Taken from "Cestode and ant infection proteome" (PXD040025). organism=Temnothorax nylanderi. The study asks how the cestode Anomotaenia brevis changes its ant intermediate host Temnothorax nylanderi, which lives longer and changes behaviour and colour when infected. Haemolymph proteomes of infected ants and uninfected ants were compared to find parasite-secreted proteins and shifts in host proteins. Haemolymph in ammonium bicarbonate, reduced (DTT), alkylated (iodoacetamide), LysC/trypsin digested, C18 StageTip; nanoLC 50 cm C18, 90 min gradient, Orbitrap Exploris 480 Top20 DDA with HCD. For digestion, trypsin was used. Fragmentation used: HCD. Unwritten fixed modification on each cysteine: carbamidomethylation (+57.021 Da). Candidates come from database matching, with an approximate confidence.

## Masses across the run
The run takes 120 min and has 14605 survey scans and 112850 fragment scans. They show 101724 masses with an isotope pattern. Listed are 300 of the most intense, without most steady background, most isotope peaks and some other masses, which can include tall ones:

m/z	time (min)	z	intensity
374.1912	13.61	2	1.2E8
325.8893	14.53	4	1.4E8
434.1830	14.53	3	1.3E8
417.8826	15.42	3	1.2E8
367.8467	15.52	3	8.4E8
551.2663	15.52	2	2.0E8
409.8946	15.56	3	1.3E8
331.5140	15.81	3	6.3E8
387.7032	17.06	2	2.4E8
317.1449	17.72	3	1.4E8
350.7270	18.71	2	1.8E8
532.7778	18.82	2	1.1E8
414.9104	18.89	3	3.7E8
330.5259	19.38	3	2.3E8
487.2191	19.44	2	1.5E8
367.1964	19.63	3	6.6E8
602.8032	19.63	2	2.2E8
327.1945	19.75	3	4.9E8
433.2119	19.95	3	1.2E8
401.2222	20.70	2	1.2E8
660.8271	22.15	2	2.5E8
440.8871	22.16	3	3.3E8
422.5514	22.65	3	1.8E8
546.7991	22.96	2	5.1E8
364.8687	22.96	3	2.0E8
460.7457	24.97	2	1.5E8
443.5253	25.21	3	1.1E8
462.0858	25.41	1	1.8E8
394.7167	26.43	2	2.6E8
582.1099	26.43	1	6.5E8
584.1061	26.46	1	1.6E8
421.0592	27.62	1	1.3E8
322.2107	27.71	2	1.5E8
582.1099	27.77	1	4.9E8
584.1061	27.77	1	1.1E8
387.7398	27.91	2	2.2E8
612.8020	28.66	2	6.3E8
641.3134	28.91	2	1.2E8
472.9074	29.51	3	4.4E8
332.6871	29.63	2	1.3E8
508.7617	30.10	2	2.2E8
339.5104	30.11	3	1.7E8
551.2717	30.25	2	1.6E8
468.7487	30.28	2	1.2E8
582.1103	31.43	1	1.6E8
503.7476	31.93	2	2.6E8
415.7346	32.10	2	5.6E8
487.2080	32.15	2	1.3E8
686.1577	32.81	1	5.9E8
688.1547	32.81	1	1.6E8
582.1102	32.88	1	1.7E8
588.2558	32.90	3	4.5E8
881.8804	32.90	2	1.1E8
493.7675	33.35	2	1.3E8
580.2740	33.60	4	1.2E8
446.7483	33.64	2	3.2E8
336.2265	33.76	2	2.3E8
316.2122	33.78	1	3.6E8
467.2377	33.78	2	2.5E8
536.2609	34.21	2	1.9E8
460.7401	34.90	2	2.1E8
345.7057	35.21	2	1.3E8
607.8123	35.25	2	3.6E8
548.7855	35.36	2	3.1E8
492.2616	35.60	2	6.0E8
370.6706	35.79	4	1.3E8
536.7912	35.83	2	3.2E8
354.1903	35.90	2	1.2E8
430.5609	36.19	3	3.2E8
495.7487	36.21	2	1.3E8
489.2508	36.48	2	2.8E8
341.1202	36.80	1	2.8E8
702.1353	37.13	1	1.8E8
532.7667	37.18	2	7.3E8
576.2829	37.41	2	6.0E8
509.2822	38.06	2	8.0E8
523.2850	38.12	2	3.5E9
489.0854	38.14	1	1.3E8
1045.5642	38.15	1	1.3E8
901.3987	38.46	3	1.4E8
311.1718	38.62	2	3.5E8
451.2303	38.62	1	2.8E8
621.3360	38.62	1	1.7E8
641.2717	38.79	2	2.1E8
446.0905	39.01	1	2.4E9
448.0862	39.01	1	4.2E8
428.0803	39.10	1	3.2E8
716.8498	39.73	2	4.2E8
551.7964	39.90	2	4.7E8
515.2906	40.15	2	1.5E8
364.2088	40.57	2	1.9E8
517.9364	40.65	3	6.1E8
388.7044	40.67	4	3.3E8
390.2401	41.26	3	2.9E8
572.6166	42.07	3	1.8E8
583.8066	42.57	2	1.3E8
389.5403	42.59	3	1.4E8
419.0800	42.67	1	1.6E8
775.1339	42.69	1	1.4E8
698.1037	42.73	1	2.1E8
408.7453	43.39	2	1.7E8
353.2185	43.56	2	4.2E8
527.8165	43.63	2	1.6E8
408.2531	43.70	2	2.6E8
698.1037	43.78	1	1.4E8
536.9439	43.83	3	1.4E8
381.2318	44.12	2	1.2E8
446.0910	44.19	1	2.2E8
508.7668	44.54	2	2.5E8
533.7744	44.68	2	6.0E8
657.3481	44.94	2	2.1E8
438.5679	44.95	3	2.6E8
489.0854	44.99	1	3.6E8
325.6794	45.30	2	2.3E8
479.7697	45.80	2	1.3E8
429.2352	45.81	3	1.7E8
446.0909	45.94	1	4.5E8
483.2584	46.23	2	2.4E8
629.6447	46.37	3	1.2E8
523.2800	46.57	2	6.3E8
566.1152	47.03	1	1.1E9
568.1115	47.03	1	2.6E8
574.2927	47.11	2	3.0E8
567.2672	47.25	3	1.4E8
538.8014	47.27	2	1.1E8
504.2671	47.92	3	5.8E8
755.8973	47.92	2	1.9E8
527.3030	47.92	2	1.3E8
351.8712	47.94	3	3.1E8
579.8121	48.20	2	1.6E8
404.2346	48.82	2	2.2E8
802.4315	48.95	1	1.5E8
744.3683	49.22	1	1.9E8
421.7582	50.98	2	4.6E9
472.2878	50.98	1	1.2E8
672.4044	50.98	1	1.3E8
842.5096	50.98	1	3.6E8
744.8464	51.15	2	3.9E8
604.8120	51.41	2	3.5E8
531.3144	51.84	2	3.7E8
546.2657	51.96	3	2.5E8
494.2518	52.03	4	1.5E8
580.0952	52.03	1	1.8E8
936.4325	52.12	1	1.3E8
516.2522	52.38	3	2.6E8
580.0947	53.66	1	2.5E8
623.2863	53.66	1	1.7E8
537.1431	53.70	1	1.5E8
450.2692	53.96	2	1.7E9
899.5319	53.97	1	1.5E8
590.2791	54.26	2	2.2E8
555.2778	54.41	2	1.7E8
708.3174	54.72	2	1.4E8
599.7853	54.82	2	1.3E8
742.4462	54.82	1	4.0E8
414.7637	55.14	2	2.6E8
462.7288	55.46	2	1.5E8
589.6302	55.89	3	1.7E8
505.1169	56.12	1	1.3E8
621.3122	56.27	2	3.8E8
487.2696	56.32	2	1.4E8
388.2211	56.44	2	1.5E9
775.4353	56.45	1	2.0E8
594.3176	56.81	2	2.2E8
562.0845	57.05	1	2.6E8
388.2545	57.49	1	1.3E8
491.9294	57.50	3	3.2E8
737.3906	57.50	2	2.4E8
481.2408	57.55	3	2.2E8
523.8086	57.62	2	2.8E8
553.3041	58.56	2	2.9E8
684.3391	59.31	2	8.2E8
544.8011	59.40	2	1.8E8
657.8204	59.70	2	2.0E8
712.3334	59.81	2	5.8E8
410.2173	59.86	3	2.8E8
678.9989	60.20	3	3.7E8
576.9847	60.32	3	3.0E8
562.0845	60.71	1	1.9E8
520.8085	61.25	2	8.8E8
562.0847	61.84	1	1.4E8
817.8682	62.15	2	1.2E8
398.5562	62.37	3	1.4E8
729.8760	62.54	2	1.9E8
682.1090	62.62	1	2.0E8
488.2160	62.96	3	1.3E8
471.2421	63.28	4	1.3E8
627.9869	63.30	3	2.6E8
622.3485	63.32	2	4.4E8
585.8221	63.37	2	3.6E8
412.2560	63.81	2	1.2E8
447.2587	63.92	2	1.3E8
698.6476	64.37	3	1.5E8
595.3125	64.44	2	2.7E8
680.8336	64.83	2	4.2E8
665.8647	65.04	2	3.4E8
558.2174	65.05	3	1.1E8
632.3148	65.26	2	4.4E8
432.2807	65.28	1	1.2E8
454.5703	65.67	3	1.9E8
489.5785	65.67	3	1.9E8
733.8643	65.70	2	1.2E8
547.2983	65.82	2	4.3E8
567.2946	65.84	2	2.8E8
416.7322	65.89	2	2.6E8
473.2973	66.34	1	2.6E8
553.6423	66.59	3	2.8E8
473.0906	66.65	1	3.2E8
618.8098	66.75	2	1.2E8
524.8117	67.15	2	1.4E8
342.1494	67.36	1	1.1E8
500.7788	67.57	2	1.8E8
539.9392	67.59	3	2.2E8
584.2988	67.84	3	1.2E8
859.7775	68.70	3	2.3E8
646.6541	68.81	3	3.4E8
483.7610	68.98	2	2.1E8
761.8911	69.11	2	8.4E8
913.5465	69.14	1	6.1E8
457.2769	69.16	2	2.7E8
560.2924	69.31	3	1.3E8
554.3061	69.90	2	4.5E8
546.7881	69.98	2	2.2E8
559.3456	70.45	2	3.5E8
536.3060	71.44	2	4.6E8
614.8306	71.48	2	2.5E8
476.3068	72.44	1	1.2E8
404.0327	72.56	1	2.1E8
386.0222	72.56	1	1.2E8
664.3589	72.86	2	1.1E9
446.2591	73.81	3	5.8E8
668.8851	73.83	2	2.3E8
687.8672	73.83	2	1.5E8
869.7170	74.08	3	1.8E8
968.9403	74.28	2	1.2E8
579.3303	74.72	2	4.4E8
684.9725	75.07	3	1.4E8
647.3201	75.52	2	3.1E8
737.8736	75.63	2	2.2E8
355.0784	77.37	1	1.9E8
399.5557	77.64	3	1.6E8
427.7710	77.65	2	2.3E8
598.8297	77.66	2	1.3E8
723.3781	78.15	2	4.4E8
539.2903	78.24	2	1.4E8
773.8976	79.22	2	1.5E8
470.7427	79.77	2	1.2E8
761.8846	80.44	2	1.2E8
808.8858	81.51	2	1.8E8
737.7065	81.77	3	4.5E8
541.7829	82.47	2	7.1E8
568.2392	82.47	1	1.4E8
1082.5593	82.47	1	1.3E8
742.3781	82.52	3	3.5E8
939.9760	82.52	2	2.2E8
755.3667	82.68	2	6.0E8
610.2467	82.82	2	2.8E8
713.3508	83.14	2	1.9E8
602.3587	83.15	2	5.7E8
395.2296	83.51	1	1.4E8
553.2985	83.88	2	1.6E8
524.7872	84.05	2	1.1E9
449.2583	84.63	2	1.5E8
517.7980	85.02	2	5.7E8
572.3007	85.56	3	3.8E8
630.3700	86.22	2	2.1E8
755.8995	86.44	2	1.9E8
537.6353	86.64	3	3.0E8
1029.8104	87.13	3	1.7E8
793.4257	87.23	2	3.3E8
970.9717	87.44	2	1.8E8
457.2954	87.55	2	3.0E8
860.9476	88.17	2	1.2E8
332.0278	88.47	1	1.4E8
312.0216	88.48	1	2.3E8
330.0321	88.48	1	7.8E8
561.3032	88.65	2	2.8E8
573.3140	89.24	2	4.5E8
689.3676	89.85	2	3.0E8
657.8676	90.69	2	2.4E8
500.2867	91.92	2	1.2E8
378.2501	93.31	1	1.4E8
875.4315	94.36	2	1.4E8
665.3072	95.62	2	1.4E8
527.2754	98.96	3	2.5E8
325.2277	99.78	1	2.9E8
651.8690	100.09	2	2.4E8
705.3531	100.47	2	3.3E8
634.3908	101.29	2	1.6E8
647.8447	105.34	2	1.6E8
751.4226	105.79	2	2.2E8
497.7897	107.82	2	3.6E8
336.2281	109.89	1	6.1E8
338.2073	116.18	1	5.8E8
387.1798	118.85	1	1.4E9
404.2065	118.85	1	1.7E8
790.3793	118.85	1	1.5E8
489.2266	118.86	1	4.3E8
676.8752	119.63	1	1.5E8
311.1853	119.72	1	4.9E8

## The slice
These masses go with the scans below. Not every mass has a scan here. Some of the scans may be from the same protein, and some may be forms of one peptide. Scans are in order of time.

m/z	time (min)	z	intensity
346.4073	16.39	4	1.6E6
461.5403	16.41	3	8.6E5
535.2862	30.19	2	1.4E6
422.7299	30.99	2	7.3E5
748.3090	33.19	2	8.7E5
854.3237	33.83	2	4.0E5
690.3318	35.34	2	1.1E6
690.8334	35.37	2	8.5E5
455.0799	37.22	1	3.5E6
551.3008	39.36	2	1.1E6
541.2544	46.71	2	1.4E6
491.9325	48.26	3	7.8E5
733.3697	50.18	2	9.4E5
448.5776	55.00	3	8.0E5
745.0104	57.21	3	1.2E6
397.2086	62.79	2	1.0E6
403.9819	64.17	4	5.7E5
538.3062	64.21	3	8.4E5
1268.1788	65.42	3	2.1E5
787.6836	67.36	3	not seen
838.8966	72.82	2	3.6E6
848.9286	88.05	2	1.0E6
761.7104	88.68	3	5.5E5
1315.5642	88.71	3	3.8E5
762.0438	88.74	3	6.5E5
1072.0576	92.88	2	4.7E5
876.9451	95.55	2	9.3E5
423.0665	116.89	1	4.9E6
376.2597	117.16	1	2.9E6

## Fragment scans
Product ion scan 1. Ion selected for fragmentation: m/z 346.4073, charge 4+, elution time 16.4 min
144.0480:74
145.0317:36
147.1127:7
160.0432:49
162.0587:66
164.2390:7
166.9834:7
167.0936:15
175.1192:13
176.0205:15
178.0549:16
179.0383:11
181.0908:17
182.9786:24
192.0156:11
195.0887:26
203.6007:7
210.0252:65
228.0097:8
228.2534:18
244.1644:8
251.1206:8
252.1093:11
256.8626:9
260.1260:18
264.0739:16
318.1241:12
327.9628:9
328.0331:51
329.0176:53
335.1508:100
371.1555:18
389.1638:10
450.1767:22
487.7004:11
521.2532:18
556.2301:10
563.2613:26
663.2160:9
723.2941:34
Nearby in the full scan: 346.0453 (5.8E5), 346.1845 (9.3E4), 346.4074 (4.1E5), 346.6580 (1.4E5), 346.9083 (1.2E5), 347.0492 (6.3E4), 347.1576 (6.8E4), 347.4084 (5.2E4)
Best hit: LTGHGGHCLDCR
Conf.: 0.99
Marked peaks: 175.1192 is y_1, 335.1508 is y_2, 450.1767 is y_3, 563.2613 is y_4, 723.2941 is y_5, 487.7004 is y_8++, 556.2301 is y_9++, 371.1555 is y_9+++, 318.1241 is y_2-NH3, 244.1644 is a_3, 252.1093 is internal-GHG

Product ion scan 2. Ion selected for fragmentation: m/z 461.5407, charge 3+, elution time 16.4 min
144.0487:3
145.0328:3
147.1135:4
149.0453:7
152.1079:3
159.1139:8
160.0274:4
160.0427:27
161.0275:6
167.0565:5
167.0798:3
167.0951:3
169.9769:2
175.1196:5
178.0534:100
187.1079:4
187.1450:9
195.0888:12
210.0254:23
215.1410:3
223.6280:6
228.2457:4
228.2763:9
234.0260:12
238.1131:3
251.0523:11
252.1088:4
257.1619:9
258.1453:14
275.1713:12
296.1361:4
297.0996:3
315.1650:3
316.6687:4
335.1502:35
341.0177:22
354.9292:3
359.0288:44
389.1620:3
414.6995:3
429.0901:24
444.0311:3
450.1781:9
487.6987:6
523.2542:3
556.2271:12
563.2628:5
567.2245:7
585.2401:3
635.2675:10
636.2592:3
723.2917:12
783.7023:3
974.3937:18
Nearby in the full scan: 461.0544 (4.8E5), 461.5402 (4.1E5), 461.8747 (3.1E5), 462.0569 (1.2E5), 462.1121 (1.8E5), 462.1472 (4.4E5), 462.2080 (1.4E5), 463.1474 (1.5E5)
The same neutral mass as scan 1, in a different charge state and at about the same time. Shared peaks include that scan's y_1, y_2, y_3, y_4, y_5, y_8++ and y_9++.
Best hit: LTGHGGHCLDCR
Conf.: 0.99
Marked peaks: 175.1196 is y_1, 335.1502 is y_2, 450.1781 is y_3, 563.2628 is y_4, 723.2917 is y_5, 974.3937 is y_8, 487.6987 is y_8++, 556.2271 is y_9++, 635.2675 is y_11++, 215.1410 is b_2, 187.1450 is a_2, 252.1088 is internal-GHG, 296.1361 is internal-TGH

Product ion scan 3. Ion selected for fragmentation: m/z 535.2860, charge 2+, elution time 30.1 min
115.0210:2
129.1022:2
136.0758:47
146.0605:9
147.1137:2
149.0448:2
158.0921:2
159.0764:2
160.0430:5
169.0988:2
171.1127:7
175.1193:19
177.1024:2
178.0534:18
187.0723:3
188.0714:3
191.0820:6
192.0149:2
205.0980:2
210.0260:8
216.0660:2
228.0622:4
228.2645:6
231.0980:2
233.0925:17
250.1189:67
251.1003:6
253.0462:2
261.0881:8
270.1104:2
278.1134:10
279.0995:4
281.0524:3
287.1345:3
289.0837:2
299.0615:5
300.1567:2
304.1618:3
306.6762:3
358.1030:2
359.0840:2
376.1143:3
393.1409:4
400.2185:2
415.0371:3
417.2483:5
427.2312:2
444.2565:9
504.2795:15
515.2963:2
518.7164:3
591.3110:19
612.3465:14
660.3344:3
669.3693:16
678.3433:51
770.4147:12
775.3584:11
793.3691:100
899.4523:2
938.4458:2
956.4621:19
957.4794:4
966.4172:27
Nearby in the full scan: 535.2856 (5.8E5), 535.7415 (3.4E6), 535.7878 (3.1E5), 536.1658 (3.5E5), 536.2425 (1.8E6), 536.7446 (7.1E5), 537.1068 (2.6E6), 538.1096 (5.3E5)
Best hit: IGETGPAPTAR
Conf.: 0.99
Marked peaks: 175.1193 is y_1, 444.2565 is y_4, 515.2963 is y_5, 612.3465 is y_6, 306.6762 is y_6++, 669.3693 is y_7, 770.4147 is y_8, 899.4523 is y_9, 171.1127 is b_2, 300.1567 is b_3, 158.0921 is y_1-NH3, 427.2312 is y_4-NH3

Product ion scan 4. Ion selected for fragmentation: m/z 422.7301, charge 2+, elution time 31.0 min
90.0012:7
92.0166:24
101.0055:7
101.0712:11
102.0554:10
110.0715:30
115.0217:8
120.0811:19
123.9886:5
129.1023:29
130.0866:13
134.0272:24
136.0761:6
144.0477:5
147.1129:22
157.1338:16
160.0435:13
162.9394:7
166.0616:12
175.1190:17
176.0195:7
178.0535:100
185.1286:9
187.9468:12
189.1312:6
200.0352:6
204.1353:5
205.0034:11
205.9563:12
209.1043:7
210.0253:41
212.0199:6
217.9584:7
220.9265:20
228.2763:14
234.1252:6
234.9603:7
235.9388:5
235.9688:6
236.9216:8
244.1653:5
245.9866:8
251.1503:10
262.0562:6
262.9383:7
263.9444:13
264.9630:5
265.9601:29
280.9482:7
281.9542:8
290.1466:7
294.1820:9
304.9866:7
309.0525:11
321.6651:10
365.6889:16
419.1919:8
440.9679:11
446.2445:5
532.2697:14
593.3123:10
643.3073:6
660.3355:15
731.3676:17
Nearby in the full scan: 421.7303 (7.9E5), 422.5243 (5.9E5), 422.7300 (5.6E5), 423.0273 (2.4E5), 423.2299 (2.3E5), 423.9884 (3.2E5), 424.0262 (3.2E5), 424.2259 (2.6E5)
Best hit: LAQLEDR
Conf.: 0.90
Marked peaks: 175.1190 is y_1, 290.1466 is y_2, 419.1919 is y_3, 532.2697 is y_4, 660.3355 is y_5, 731.3676 is y_6, 185.1286 is b_2, 643.3073 is y_5-NH3, 321.6651 is y_5-H2O++, 157.1338 is a_2, 101.0712 is immonium Q, 102.0554 is immonium E

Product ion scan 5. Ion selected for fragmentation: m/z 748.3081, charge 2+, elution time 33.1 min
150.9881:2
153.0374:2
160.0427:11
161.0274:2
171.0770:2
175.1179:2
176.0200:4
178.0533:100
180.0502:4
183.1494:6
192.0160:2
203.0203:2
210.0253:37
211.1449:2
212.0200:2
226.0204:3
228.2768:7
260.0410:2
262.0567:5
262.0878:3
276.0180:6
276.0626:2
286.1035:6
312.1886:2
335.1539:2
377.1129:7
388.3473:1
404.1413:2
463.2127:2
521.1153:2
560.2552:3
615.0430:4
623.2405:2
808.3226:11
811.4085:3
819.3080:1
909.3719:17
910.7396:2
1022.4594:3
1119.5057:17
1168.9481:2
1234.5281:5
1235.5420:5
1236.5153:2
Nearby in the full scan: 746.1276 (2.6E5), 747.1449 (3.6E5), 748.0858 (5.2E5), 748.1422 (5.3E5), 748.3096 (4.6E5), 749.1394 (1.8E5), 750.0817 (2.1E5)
Best hit: TCDPITGQCQCR
Conf.: 0.99
Marked peaks: 175.1179 is y_1, 335.1539 is y_2, 463.2127 is y_3, 623.2405 is y_4, 808.3226 is y_6, 909.3719 is y_7, 1022.4594 is y_8, 1119.5057 is y_9, 560.2552 is y_9++, 1234.5281 is y_10, 262.0878 is b_2, 377.1129 is b_3, 1235.5420 is y_10 isotope

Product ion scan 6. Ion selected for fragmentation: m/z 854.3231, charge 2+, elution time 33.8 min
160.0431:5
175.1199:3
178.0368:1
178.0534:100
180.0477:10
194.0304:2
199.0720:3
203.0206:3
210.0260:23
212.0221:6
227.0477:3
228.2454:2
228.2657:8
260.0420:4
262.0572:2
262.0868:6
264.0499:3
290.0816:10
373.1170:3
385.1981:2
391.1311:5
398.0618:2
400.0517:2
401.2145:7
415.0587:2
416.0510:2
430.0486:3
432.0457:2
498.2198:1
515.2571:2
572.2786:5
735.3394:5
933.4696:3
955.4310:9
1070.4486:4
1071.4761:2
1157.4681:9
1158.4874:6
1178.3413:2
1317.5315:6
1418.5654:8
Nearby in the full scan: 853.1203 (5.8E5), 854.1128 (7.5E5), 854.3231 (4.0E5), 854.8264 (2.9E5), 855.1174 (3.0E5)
Best hit: CETCSDGYYGNPER
Conf.: 0.99
Marked peaks: 175.1199 is y_1, 401.2145 is y_3, 515.2571 is y_4, 572.2786 is y_5, 735.3394 is y_6, 955.4310 is y_8, 1070.4486 is y_9, 1157.4681 is y_10, 1317.5315 is y_11, 1418.5654 is y_12, 290.0816 is b_2, 391.1311 is b_3, 373.1170 is b_3-H2O, 262.0868 is a_2

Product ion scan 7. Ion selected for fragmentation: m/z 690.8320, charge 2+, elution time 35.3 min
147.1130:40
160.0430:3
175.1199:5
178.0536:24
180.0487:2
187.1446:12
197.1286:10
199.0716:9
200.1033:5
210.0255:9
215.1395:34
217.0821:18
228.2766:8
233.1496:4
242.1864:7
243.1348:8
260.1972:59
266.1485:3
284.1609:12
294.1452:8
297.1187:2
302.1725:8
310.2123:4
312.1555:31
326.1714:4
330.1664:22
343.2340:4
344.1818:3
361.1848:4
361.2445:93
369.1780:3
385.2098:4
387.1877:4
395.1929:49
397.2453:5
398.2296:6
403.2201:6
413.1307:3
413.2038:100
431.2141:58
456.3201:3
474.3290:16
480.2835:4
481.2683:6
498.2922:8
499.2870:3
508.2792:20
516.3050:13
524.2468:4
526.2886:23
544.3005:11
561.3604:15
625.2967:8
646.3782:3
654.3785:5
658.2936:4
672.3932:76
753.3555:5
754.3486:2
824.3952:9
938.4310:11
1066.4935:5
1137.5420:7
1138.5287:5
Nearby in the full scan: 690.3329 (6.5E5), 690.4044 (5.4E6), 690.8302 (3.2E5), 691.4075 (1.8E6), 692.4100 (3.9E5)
Best hit: EIAQNAQTYADR picked at isotope +1
Conf.: 0.90
Marked peaks: 175.1199 is y_1, 361.1848 is y_3, 524.2468 is y_4, 625.2967 is y_5, 753.3555 is y_6, 824.3952 is y_7, 938.4310 is y_8, 1066.4935 is y_9, 1137.5420 is y_10, 243.1348 is b_2, 215.1395 is a_2

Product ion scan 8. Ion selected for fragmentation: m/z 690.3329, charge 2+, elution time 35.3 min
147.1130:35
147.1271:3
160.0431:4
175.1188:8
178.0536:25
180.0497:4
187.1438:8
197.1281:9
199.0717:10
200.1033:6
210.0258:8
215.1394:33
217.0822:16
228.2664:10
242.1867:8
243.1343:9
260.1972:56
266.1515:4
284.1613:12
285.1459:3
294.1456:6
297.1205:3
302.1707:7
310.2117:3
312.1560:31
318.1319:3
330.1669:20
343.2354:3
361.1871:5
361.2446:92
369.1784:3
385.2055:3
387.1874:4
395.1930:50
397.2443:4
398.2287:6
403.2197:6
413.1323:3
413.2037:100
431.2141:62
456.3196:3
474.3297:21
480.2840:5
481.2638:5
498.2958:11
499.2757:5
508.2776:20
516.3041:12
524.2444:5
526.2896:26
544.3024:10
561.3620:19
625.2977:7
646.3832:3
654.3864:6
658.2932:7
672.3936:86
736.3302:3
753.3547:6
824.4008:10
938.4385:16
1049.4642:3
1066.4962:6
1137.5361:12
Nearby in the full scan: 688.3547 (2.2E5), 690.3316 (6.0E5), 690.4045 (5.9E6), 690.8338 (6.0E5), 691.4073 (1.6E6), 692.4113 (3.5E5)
Best hit: EIAQNAQTYADR
Conf.: 0.90
Marked peaks: 175.1188 is y_1, 361.1871 is y_3, 524.2444 is y_4, 625.2977 is y_5, 753.3547 is y_6, 824.4008 is y_7, 938.4385 is y_8, 1066.4962 is y_9, 1137.5361 is y_10, 243.1343 is b_2, 736.3302 is y_6-NH3, 1049.4642 is y_9-NH3, 215.1394 is a_2

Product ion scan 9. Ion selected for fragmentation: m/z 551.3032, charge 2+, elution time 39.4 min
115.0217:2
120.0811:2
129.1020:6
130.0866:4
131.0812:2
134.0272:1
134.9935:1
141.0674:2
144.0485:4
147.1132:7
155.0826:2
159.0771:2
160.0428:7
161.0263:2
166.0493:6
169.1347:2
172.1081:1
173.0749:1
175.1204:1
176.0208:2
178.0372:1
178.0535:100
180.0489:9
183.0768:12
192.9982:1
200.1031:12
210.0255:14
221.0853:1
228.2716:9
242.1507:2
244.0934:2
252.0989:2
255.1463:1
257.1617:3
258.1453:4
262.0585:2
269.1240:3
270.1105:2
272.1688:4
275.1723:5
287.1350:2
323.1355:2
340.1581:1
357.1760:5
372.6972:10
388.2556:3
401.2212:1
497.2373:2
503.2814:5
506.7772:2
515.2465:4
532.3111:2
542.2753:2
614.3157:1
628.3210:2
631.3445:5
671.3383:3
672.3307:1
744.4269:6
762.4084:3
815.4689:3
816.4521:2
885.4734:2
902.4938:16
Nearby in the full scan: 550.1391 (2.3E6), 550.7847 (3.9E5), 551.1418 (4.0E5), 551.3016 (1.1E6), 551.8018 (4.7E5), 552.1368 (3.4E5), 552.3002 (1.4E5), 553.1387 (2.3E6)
Best hit: AQSALQDIQK
Conf.: 0.90
Marked peaks: 147.1132 is y_1, 275.1723 is y_2, 388.2556 is y_3, 503.2814 is y_4, 631.3445 is y_5, 744.4269 is y_6, 815.4689 is y_7, 902.4938 is y_8, 200.1031 is b_2, 287.1350 is b_3, 129.1020 is y_1-H2O, 130.0866 is y_1-NH3, 257.1617 is y_2-H2O, 258.1453 is y_2-NH3, 614.3157 is y_5-NH3, 885.4734 is y_8-NH3, 506.7772 is y_9-H2O++, 183.0768 is b_2-NH3, 269.1240 is b_3-H2O, 270.1105 is b_3-NH3, 340.1581 is b_4-H2O, 172.1081 is a_2, 357.1760 is internal-LQD

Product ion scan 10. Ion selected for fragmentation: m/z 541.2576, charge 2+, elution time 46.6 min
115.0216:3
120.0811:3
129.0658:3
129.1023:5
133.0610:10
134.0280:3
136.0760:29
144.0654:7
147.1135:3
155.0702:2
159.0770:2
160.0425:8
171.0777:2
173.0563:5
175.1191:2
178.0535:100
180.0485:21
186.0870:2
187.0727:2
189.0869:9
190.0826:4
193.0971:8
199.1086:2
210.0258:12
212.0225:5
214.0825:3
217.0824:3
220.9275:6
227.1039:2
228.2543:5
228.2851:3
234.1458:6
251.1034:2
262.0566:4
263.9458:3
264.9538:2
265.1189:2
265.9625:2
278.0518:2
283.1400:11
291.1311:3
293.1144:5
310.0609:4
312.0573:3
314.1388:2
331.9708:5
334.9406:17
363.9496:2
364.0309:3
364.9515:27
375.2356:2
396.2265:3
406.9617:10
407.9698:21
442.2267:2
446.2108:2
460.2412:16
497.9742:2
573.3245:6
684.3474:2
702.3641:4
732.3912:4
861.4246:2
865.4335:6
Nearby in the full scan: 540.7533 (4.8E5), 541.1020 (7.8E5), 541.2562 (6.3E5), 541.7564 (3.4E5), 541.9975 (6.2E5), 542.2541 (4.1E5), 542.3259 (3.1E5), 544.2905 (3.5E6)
Best hit: DTYELPESK
Conf.: 0.99
Marked peaks: 147.1135 is y_1, 234.1458 is y_2, 460.2412 is y_4, 573.3245 is y_5, 702.3641 is y_6, 865.4335 is y_7, 217.0824 is b_2, 129.1023 is y_1-H2O, 442.2267 is y_4-H2O, 189.0869 is a_2, 136.0760 is immonium Y

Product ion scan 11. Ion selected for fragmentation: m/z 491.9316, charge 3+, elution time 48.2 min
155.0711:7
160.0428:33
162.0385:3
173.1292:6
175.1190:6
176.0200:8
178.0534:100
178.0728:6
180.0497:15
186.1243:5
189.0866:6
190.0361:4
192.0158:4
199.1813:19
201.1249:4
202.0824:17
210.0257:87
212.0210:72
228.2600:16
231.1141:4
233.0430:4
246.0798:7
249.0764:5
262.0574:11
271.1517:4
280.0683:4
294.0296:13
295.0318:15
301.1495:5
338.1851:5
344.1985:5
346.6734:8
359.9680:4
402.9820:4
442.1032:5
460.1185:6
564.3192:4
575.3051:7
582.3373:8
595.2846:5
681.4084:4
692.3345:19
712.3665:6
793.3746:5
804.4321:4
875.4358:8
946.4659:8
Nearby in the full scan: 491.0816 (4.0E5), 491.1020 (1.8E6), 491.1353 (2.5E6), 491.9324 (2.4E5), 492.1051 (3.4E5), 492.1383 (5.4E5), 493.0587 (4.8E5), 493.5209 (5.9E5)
Best hit: NRLPTVTPQEYR
Conf.: 0.90
Marked peaks: 175.1190 is y_1, 338.1851 is y_2, 595.2846 is y_4, 692.3345 is y_5, 346.6734 is y_5++, 793.3746 is y_6, 271.1517 is b_2, 582.3373 is b_5, 681.4084 is b_6, 875.4358 is y_7-NH3, 564.3192 is b_5-H2O

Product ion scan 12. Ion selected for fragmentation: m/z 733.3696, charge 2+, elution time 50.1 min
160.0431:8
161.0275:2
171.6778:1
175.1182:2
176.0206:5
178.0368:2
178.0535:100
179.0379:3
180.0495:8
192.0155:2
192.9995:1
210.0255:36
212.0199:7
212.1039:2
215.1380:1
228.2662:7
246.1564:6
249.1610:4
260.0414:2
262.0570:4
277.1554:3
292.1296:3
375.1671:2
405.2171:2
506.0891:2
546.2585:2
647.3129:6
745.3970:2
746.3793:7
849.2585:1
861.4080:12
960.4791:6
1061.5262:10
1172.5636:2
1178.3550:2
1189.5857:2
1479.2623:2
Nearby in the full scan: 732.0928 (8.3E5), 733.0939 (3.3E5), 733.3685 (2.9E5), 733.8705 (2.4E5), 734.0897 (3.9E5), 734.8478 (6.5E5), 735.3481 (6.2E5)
Best hit: IYQTVDVTANDAR
Conf.: 0.99
Marked peaks: 175.1182 is y_1, 246.1564 is y_2, 546.2585 is y_5, 647.3129 is y_6, 746.3793 is y_7, 861.4080 is y_8, 960.4791 is y_9, 1061.5262 is y_10, 1189.5857 is y_11, 277.1554 is b_2, 405.2171 is b_3, 1172.5636 is y_11-NH3, 249.1610 is a_2

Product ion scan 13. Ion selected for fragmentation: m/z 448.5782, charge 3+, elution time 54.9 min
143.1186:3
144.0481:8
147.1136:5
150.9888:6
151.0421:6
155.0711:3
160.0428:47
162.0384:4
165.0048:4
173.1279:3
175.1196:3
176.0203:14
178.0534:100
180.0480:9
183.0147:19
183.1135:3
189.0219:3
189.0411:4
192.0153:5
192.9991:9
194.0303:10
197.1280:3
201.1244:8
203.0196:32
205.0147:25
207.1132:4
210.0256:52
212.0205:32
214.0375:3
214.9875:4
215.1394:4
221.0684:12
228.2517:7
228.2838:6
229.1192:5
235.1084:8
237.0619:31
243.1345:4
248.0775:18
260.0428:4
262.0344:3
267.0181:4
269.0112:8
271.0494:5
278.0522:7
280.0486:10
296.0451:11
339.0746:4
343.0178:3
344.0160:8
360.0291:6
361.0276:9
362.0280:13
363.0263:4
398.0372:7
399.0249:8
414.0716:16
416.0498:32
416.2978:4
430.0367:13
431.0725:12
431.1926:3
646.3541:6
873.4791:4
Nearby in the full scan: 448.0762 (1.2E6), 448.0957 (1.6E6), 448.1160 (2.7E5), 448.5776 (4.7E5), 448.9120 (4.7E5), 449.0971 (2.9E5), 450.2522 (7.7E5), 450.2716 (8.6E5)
Best hit: IEVENIDDIRK
Conf.: 0.50
Marked peaks: 147.1136 is y_1, 416.2978 is y_3, 646.3541 is y_5, 873.4791 is y_7, 243.1345 is b_2, 215.1394 is a_2

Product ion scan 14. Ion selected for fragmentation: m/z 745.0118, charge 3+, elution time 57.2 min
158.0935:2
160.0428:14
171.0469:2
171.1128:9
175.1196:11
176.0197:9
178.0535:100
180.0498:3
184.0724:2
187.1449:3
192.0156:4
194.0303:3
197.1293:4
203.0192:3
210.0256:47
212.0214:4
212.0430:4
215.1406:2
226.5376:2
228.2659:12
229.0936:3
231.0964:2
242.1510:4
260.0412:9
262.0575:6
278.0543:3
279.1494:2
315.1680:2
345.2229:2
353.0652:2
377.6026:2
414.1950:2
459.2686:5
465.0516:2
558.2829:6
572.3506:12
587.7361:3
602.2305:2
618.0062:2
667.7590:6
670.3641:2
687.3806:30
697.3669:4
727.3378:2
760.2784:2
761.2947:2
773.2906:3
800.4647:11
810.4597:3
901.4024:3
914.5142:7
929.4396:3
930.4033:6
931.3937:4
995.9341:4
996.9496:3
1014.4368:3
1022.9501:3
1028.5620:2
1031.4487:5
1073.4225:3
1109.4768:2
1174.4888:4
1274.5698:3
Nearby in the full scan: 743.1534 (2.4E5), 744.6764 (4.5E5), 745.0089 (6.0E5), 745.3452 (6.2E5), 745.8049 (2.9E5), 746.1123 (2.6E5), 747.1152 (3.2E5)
Best hit: GLACRPCDCNNNIDLNAVR picked at isotope +1
Conf.: 0.99
Marked peaks: 175.1196 is y_1, 345.2229 is y_3, 459.2686 is y_4, 572.3506 is y_5, 687.3806 is y_6, 800.4647 is y_7, 914.5142 is y_8, 1028.5620 is y_9, 995.9341 is y_16++, 1031.4487 is y_17++, 171.1128 is b_2, 242.1510 is b_3, 558.2829 is b_5, 930.4033 is b_8, 158.0935 is y_1-NH3, 670.3641 is y_6-NH3, 1022.9501 is y_17-NH3++, 414.1950 is internal-CRP

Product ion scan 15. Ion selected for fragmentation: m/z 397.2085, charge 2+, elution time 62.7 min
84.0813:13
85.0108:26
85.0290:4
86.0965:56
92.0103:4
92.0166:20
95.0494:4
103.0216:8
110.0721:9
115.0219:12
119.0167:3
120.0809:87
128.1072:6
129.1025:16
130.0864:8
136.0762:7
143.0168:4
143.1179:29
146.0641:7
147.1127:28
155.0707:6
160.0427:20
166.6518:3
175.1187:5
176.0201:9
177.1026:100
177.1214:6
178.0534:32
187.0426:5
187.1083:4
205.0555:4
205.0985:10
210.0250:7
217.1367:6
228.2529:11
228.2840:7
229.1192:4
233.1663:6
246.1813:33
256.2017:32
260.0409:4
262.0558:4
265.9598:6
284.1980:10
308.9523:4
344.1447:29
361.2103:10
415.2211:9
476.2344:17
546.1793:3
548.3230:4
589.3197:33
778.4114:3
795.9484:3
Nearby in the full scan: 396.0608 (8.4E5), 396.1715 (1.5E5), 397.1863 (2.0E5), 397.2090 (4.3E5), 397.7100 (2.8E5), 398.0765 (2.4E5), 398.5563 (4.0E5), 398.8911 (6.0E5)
Best hit: GFLDDVK
Conf.: 0.98
Marked peaks: 147.1127 is y_1, 246.1813 is y_2, 361.2103 is y_3, 476.2344 is y_4, 589.3197 is y_5, 205.0985 is b_2, 129.1025 is y_1-H2O, 130.0864 is y_1-NH3, 177.1026 is a_2, 229.1192 is internal-LD, 344.1447 is internal-LDD, 84.0813 is immonium K-NH3, 86.0965 is immonium L/I, 120.0809 is immonium F

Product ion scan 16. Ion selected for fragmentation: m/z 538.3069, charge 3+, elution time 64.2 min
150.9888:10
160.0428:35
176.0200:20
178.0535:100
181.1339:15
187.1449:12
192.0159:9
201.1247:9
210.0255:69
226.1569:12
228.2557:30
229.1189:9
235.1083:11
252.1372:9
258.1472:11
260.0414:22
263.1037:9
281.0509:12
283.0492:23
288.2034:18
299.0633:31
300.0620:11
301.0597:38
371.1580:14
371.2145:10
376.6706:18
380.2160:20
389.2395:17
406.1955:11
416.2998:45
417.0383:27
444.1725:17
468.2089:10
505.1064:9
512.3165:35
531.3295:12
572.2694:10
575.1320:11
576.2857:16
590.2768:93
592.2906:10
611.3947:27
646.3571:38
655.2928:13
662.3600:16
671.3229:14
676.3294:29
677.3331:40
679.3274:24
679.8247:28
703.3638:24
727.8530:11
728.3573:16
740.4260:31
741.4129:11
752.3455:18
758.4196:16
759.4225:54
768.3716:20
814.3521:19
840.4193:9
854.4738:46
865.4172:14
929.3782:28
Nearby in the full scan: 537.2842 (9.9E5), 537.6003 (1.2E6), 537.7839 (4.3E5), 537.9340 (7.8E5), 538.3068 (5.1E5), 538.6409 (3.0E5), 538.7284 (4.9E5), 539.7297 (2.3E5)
Best hit: LRIEVENIDDIRK
Conf.: 0.99
Marked peaks: 416.2998 is y_3, 531.3295 is y_4, 646.3571 is y_5, 759.4225 is y_6, 380.2160 is y_6++, 512.3165 is b_4, 611.3947 is b_5, 740.4260 is b_6, 854.4738 is b_7, 741.4129 is y_6-H2O, 371.2145 is y_6-H2O++

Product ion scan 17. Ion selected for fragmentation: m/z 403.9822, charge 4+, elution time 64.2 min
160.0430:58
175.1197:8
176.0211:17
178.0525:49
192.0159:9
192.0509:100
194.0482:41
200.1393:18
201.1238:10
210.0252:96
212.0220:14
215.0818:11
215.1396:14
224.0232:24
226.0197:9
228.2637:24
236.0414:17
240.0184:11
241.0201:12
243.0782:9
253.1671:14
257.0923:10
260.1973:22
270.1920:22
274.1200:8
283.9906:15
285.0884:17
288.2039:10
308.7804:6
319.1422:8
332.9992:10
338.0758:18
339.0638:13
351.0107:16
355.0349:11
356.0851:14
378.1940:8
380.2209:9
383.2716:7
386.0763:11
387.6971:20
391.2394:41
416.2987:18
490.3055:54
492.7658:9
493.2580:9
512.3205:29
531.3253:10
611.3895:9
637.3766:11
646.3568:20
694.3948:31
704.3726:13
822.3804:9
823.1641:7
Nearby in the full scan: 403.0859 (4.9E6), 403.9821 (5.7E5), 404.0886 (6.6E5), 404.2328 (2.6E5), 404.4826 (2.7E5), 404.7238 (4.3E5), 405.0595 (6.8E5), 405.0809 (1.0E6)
The same neutral mass as scan 16, at another charge and at about the same time. The peaks in common include that scan's b_4, b_5, y_3, y_4, y_5 and y_6++.
Best hit: LRIEVENIDDIRK
Conf.: 0.99
Marked peaks: 416.2987 is y_3, 531.3253 is y_4, 646.3568 is y_5, 380.2209 is y_6++, 270.1920 is b_2, 383.2716 is b_3, 512.3205 is b_4, 611.3895 is b_5, 200.1393 is y_3-NH3++, 492.7658 is y_8-H2O++, 493.2580 is y_8-NH3++, 253.1671 is b_2-NH3

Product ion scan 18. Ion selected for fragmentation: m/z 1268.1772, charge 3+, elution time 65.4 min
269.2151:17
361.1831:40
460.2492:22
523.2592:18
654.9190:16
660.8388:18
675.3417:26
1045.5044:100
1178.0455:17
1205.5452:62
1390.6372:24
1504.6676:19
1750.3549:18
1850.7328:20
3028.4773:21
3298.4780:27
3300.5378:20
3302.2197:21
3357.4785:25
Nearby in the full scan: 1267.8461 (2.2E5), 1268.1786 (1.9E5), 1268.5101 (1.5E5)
Best hit: EGCKPCDCDSIGSQDLQCDANGQCPCLTNVEGR picked at isotope +2
Conf.: 0.70
Also possible: EGCKPCDCDSIGSQDLQ(+0.98)CDANGQCPCLTNVEGR picked at isotope +1 (0.10); EGCKPCDCDSIGSQ(+0.98)DLQCDANGQCPCLTNVEGR picked at isotope +1 (0.05)
Marked peaks (top candidate): 361.1831 is y_3, 460.2492 is y_4, 675.3417 is y_6, 1045.5044 is y_9, 523.2592 is y_9++, 1205.5452 is y_10, 1390.6372 is y_12, 1504.6676 is y_13, 1850.7328 is y_16

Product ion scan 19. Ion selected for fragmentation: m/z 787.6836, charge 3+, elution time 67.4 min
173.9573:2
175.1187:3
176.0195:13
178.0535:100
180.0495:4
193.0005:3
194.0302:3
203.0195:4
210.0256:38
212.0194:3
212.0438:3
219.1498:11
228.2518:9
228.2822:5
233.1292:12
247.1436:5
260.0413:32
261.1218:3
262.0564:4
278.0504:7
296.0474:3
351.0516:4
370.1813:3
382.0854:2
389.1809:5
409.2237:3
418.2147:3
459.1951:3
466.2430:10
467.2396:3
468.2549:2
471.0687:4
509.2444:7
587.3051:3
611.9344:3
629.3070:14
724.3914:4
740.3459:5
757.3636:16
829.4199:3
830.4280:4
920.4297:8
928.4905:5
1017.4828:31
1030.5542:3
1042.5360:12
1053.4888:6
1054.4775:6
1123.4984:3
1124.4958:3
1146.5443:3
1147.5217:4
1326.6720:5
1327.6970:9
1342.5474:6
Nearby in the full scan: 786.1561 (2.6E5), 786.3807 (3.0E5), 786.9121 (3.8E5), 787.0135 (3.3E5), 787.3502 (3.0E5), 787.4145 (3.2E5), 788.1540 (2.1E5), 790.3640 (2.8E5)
Best hit: LGITGQHCDACEPYQYGFSR picked at isotope +2
Conf.: 0.90
Marked peaks: 175.1187 is y_1, 409.2237 is y_3, 466.2430 is y_4, 629.3070 is y_5, 757.3636 is y_6, 920.4297 is y_7, 1017.4828 is y_8, 509.2444 is y_8++, 1146.5443 is y_9, 1053.4888 is b_10, 1342.5474 is b_12, 740.3459 is y_6-NH3, 370.1813 is y_6-H2O++, 389.1809 is internal-PYQ

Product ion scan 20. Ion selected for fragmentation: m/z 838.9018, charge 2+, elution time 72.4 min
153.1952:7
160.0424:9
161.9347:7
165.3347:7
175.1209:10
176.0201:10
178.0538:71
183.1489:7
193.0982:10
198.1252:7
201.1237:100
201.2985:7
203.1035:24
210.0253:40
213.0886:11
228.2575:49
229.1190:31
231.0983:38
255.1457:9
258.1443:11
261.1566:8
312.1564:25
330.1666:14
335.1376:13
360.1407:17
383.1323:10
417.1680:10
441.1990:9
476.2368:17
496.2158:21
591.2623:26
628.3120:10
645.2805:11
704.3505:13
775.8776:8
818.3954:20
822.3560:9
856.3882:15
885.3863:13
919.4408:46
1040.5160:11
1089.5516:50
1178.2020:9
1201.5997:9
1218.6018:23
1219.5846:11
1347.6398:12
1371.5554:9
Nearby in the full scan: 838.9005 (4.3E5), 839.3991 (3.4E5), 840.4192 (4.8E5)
Best hit: DITEEGLTNIDEAEK
Conf.: 0.99
Marked peaks: 476.2368 is y_4, 591.2623 is y_5, 704.3505 is y_6, 818.3954 is y_7, 919.4408 is y_8, 1089.5516 is y_10, 1218.6018 is y_11, 1347.6398 is y_12, 229.1190 is b_2, 330.1666 is b_3, 645.2805 is b_6, 258.1443 is y_2-H2O, 312.1564 is b_3-H2O, 441.1990 is b_4-H2O, 201.1237 is a_2, 203.1035 is internal-TE-CO, 213.0886 is internal-TE-H2O, 231.0983 is internal-TE, 360.1407 is internal-TEE

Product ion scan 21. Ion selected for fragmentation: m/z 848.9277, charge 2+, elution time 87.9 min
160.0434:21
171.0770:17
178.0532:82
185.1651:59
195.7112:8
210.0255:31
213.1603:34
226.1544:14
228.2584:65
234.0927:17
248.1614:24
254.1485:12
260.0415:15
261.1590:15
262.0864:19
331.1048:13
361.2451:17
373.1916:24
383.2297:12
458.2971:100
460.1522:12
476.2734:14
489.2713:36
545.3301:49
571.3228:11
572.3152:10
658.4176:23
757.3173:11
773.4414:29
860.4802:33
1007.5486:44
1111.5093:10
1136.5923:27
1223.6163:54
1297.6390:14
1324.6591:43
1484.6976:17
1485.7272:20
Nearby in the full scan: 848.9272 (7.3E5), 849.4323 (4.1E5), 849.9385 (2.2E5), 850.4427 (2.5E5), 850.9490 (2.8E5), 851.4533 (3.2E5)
Best hit: VLCTSEFSDISPLTK
Conf.: 0.99
Marked peaks: 248.1614 is y_2, 361.2451 is y_3, 458.2971 is y_4, 545.3301 is y_5, 658.4176 is y_6, 773.4414 is y_7, 860.4802 is y_8, 1007.5486 is y_9, 1136.5923 is y_10, 1223.6163 is y_11, 1324.6591 is y_12, 1484.6976 is y_13, 213.1603 is b_2, 373.1916 is b_3, 185.1651 is a_2, 234.0927 is internal-CT-CO, 262.0864 is internal-CT

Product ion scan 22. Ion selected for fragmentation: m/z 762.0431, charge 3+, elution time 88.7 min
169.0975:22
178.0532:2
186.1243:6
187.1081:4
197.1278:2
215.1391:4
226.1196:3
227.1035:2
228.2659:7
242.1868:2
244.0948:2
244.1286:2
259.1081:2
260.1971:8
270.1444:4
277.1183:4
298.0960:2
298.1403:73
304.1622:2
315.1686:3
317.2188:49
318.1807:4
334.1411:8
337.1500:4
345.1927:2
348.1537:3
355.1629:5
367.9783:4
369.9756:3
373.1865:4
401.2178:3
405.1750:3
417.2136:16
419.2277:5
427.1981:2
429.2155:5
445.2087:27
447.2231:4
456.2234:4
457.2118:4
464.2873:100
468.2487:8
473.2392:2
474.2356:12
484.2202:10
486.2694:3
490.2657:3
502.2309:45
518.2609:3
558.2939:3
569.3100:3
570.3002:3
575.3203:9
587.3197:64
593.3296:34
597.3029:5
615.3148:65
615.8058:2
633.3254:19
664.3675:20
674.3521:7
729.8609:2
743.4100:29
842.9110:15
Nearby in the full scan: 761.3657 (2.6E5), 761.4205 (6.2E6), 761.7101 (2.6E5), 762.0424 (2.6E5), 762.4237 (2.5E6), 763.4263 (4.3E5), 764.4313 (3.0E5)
Best hit: ELENLPEIDDADLNRLEER picked at isotope +1
Conf.: 0.50
Marked peaks: 304.1622 is y_2, 558.2939 is y_9++, 615.8058 is y_10++, 729.8609 is y_12++, 842.9110 is y_14++, 215.1391 is a_2

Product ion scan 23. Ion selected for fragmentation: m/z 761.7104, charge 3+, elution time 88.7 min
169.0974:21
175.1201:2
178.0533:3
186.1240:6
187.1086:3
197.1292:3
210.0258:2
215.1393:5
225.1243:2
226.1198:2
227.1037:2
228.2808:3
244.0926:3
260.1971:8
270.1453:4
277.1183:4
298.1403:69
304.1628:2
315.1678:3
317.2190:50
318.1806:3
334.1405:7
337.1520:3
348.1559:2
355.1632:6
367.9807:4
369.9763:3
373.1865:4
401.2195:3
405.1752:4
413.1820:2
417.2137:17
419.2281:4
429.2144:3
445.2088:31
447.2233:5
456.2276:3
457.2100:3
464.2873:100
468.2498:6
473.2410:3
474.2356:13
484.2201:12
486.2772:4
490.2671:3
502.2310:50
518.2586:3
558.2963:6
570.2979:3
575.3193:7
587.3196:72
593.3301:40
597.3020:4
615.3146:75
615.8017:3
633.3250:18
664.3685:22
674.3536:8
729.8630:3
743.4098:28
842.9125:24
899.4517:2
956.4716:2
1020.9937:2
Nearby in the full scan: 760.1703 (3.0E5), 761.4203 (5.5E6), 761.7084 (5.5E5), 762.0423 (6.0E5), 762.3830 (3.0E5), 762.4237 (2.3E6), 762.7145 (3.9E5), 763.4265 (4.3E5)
Best hit: ELENLPEIDDADLNRLEER
Conf.: 0.90
Marked peaks: 175.1201 is y_1, 304.1628 is y_2, 558.2963 is y_9++, 615.8017 is y_10++, 729.8630 is y_12++, 842.9125 is y_14++, 899.4517 is y_15++, 956.4716 is y_16++, 1020.9937 is y_17++, 225.1243 is b_2-H2O, 215.1393 is a_2

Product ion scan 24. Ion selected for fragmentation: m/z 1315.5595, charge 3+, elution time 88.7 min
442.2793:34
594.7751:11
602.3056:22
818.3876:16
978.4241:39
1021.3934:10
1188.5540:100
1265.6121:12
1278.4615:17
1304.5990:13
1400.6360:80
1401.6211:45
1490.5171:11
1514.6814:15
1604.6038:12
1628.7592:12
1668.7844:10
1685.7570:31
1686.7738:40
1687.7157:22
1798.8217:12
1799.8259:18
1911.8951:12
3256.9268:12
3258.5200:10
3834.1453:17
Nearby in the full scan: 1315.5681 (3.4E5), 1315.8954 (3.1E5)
Best hit: GTSDDCKPCPCPDN(+0.98)GPCILLGNNPDPICSECPIGR picked at isotope +1
Conf.: 0.60
Also possible: GTSDDCKPCPCPDNGPCILLGNNPDPICSECPIGR picked at isotope +2 (0.30)
Marked peaks (top candidate): 442.2793 is y_4, 602.3056 is y_5, 818.3876 is y_7, 978.4241 is y_8, 1188.5540 is y_10, 594.7751 is y_10++, 1400.6360 is y_12, 1514.6814 is y_13, 1685.7570 is y_15, 1798.8217 is y_16, 1911.8951 is y_17, 1278.4615 is b_11, 1490.5171 is b_13, 1686.7738 is y_15 isotope, 1799.8259 is y_16 isotope

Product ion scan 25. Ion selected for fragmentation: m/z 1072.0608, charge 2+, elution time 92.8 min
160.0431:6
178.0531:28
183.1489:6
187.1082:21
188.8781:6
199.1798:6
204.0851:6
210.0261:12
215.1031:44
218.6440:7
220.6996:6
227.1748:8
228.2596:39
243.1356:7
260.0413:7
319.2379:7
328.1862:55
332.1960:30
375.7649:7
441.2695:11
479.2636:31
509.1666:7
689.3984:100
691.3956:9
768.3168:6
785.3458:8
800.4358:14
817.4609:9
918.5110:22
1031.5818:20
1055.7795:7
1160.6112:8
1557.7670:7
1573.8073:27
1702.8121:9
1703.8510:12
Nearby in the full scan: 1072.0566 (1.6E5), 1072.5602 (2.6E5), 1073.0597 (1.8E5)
Best hit: DVILEGGNGEQITQPIFGQK
Conf.: 0.99
Marked peaks: 332.1960 is y_3, 479.2636 is y_4, 689.3984 is y_6, 817.4609 is y_7, 918.5110 is y_8, 1031.5818 is y_9, 1573.8073 is y_15, 1702.8121 is y_16, 215.1031 is b_2, 328.1862 is b_3, 441.2695 is b_4, 800.4358 is y_7-NH3, 187.1082 is a_2, 199.1798 is internal-IL-CO, 227.1748 is internal-IL, 243.1356 is internal-LE

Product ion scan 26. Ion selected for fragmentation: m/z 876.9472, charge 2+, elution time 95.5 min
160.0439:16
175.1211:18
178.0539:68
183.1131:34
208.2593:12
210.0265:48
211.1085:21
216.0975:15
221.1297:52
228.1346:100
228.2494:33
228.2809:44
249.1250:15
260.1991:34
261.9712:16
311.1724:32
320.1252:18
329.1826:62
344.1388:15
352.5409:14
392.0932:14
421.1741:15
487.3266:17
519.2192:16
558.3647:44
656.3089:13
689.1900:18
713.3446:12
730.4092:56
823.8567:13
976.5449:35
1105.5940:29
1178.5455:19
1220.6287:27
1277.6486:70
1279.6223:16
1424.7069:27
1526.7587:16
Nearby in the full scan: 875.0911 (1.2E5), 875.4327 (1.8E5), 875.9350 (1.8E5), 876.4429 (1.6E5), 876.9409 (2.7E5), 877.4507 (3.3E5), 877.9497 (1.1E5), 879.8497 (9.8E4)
Best hit: LNTFGDEVFGDAQVLK
Conf.: 0.99
Marked peaks: 260.1991 is y_2, 487.3266 is y_4, 558.3647 is y_5, 730.4092 is y_7, 976.5449 is y_9, 1105.5940 is y_10, 1220.6287 is y_11, 1277.6486 is y_12, 1424.7069 is y_13, 228.1346 is b_2, 329.1826 is b_3, 211.1085 is b_2-NH3, 311.1724 is b_3-H2O, 216.0975 is internal-NT, 221.1297 is internal-TF-CO, 249.1250 is internal-TF, 320.1252 is internal-FGD, 421.1741 is internal-TFGD

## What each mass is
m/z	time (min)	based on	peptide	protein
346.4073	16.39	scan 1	LTGHGGHCLDCR	Laminin subunit gamma-1 (A0A4S2L328)
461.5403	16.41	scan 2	LTGHGGHCLDCR	Laminin subunit gamma-1 (A0A4S2L328)
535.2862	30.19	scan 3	IGETGPAPTAR	Laminin subunit gamma-1 (A0A4S2L328)
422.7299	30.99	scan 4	LAQLEDR	Laminin subunit gamma-1 (A0A4S2L328)
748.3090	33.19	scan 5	TCDPITGQCQCR	Laminin subunit gamma-1 (A0A4S2L328)
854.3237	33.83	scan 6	CETCSDGYYGNPER	Laminin subunit gamma-1 (A0A4S2L328)
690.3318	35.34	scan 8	EIAQNAQTYADR	Laminin subunit gamma-1 (A0A4S2L328)
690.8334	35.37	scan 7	EIAQNAQTYADR picked at isotope +1	Laminin subunit gamma-1 (A0A4S2L328)
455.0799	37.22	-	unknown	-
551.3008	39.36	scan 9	AQSALQDIQK	Laminin subunit gamma-1 (A0A4S2L328)
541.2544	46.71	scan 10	DTYELPESK	Laminin subunit gamma-1 (A0A4S2L328)
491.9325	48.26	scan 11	NRLPTVTPQEYR	Laminin subunit gamma-1 (A0A4S2L328)
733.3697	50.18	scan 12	IYQTVDVTANDAR	Laminin subunit gamma-1 (A0A4S2L328)
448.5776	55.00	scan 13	IEVENIDDIRK (uncertain)	Laminin subunit gamma-1 (A0A4S2L328), if the peptide is right
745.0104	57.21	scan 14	GLACRPCDCNNNIDLNAVR picked at isotope +1	Laminin subunit gamma-1 (A0A4S2L328)
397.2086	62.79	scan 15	GFLDDVK	Laminin subunit gamma-1 (A0A4S2L328)
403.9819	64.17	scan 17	LRIEVENIDDIRK	Laminin subunit gamma-1 (A0A4S2L328)
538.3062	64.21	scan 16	LRIEVENIDDIRK	Laminin subunit gamma-1 (A0A4S2L328)
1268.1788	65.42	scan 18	EGCKPCDCDSIGSQDLQCDANGQCPCLTNVEGR picked at isotope +2 (uncertain)	Laminin subunit gamma-1 (A0A4S2L328)
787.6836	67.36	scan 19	LGITGQHCDACEPYQYGFSR picked at isotope +2	Laminin subunit gamma-1 (A0A4S2L328)
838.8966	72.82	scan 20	DITEEGLTNIDEAEK	Laminin subunit gamma-1 (A0A4S2L328)
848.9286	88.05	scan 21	VLCTSEFSDISPLTK	Laminin subunit gamma-1 (A0A4S2L328)
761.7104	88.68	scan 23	ELENLPEIDDADLNRLEER	Laminin subunit gamma-1 (A0A4S2L328)
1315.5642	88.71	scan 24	GTSDDCKPCPCPDN(+0.98)GPCILLGNNPDPICSECPIGR picked at isotope +1 (uncertain)	Laminin subunit gamma-1 (A0A4S2L328)
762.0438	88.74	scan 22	ELENLPEIDDADLNRLEER picked at isotope +1 (only a guess)	Laminin subunit gamma-1 (A0A4S2L328), if the peptide is right
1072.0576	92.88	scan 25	DVILEGGNGEQITQPIFGQK	Laminin subunit gamma-1 (A0A4S2L328)
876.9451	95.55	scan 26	LNTFGDEVFGDAQVLK	Laminin subunit gamma-1 (A0A4S2L328)
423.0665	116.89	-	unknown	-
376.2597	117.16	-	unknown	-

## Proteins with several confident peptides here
- Scans 1, 2, 3, 4, 5, 6, 7, 8, 9, 10, 11, 12, 14, 15, 16, 17, 18, 19, 20, 21, 23, 24, 25 and 26: 21 peptides of Laminin subunit gamma-1 (DBV15_10455, A0A4S2L328, Temnothorax longispinosus). These scans cover residues 48-56, 66-80, 97-112, 205-216, 480-522, 564-570, 664-698, 703-735, 845-909, 1004-1031, 1122-1128, 1270-1279, 1310-1321, 1409-1427 and 1468-1480 of its 1494 residues. Scans 13 and 22 may belong here too.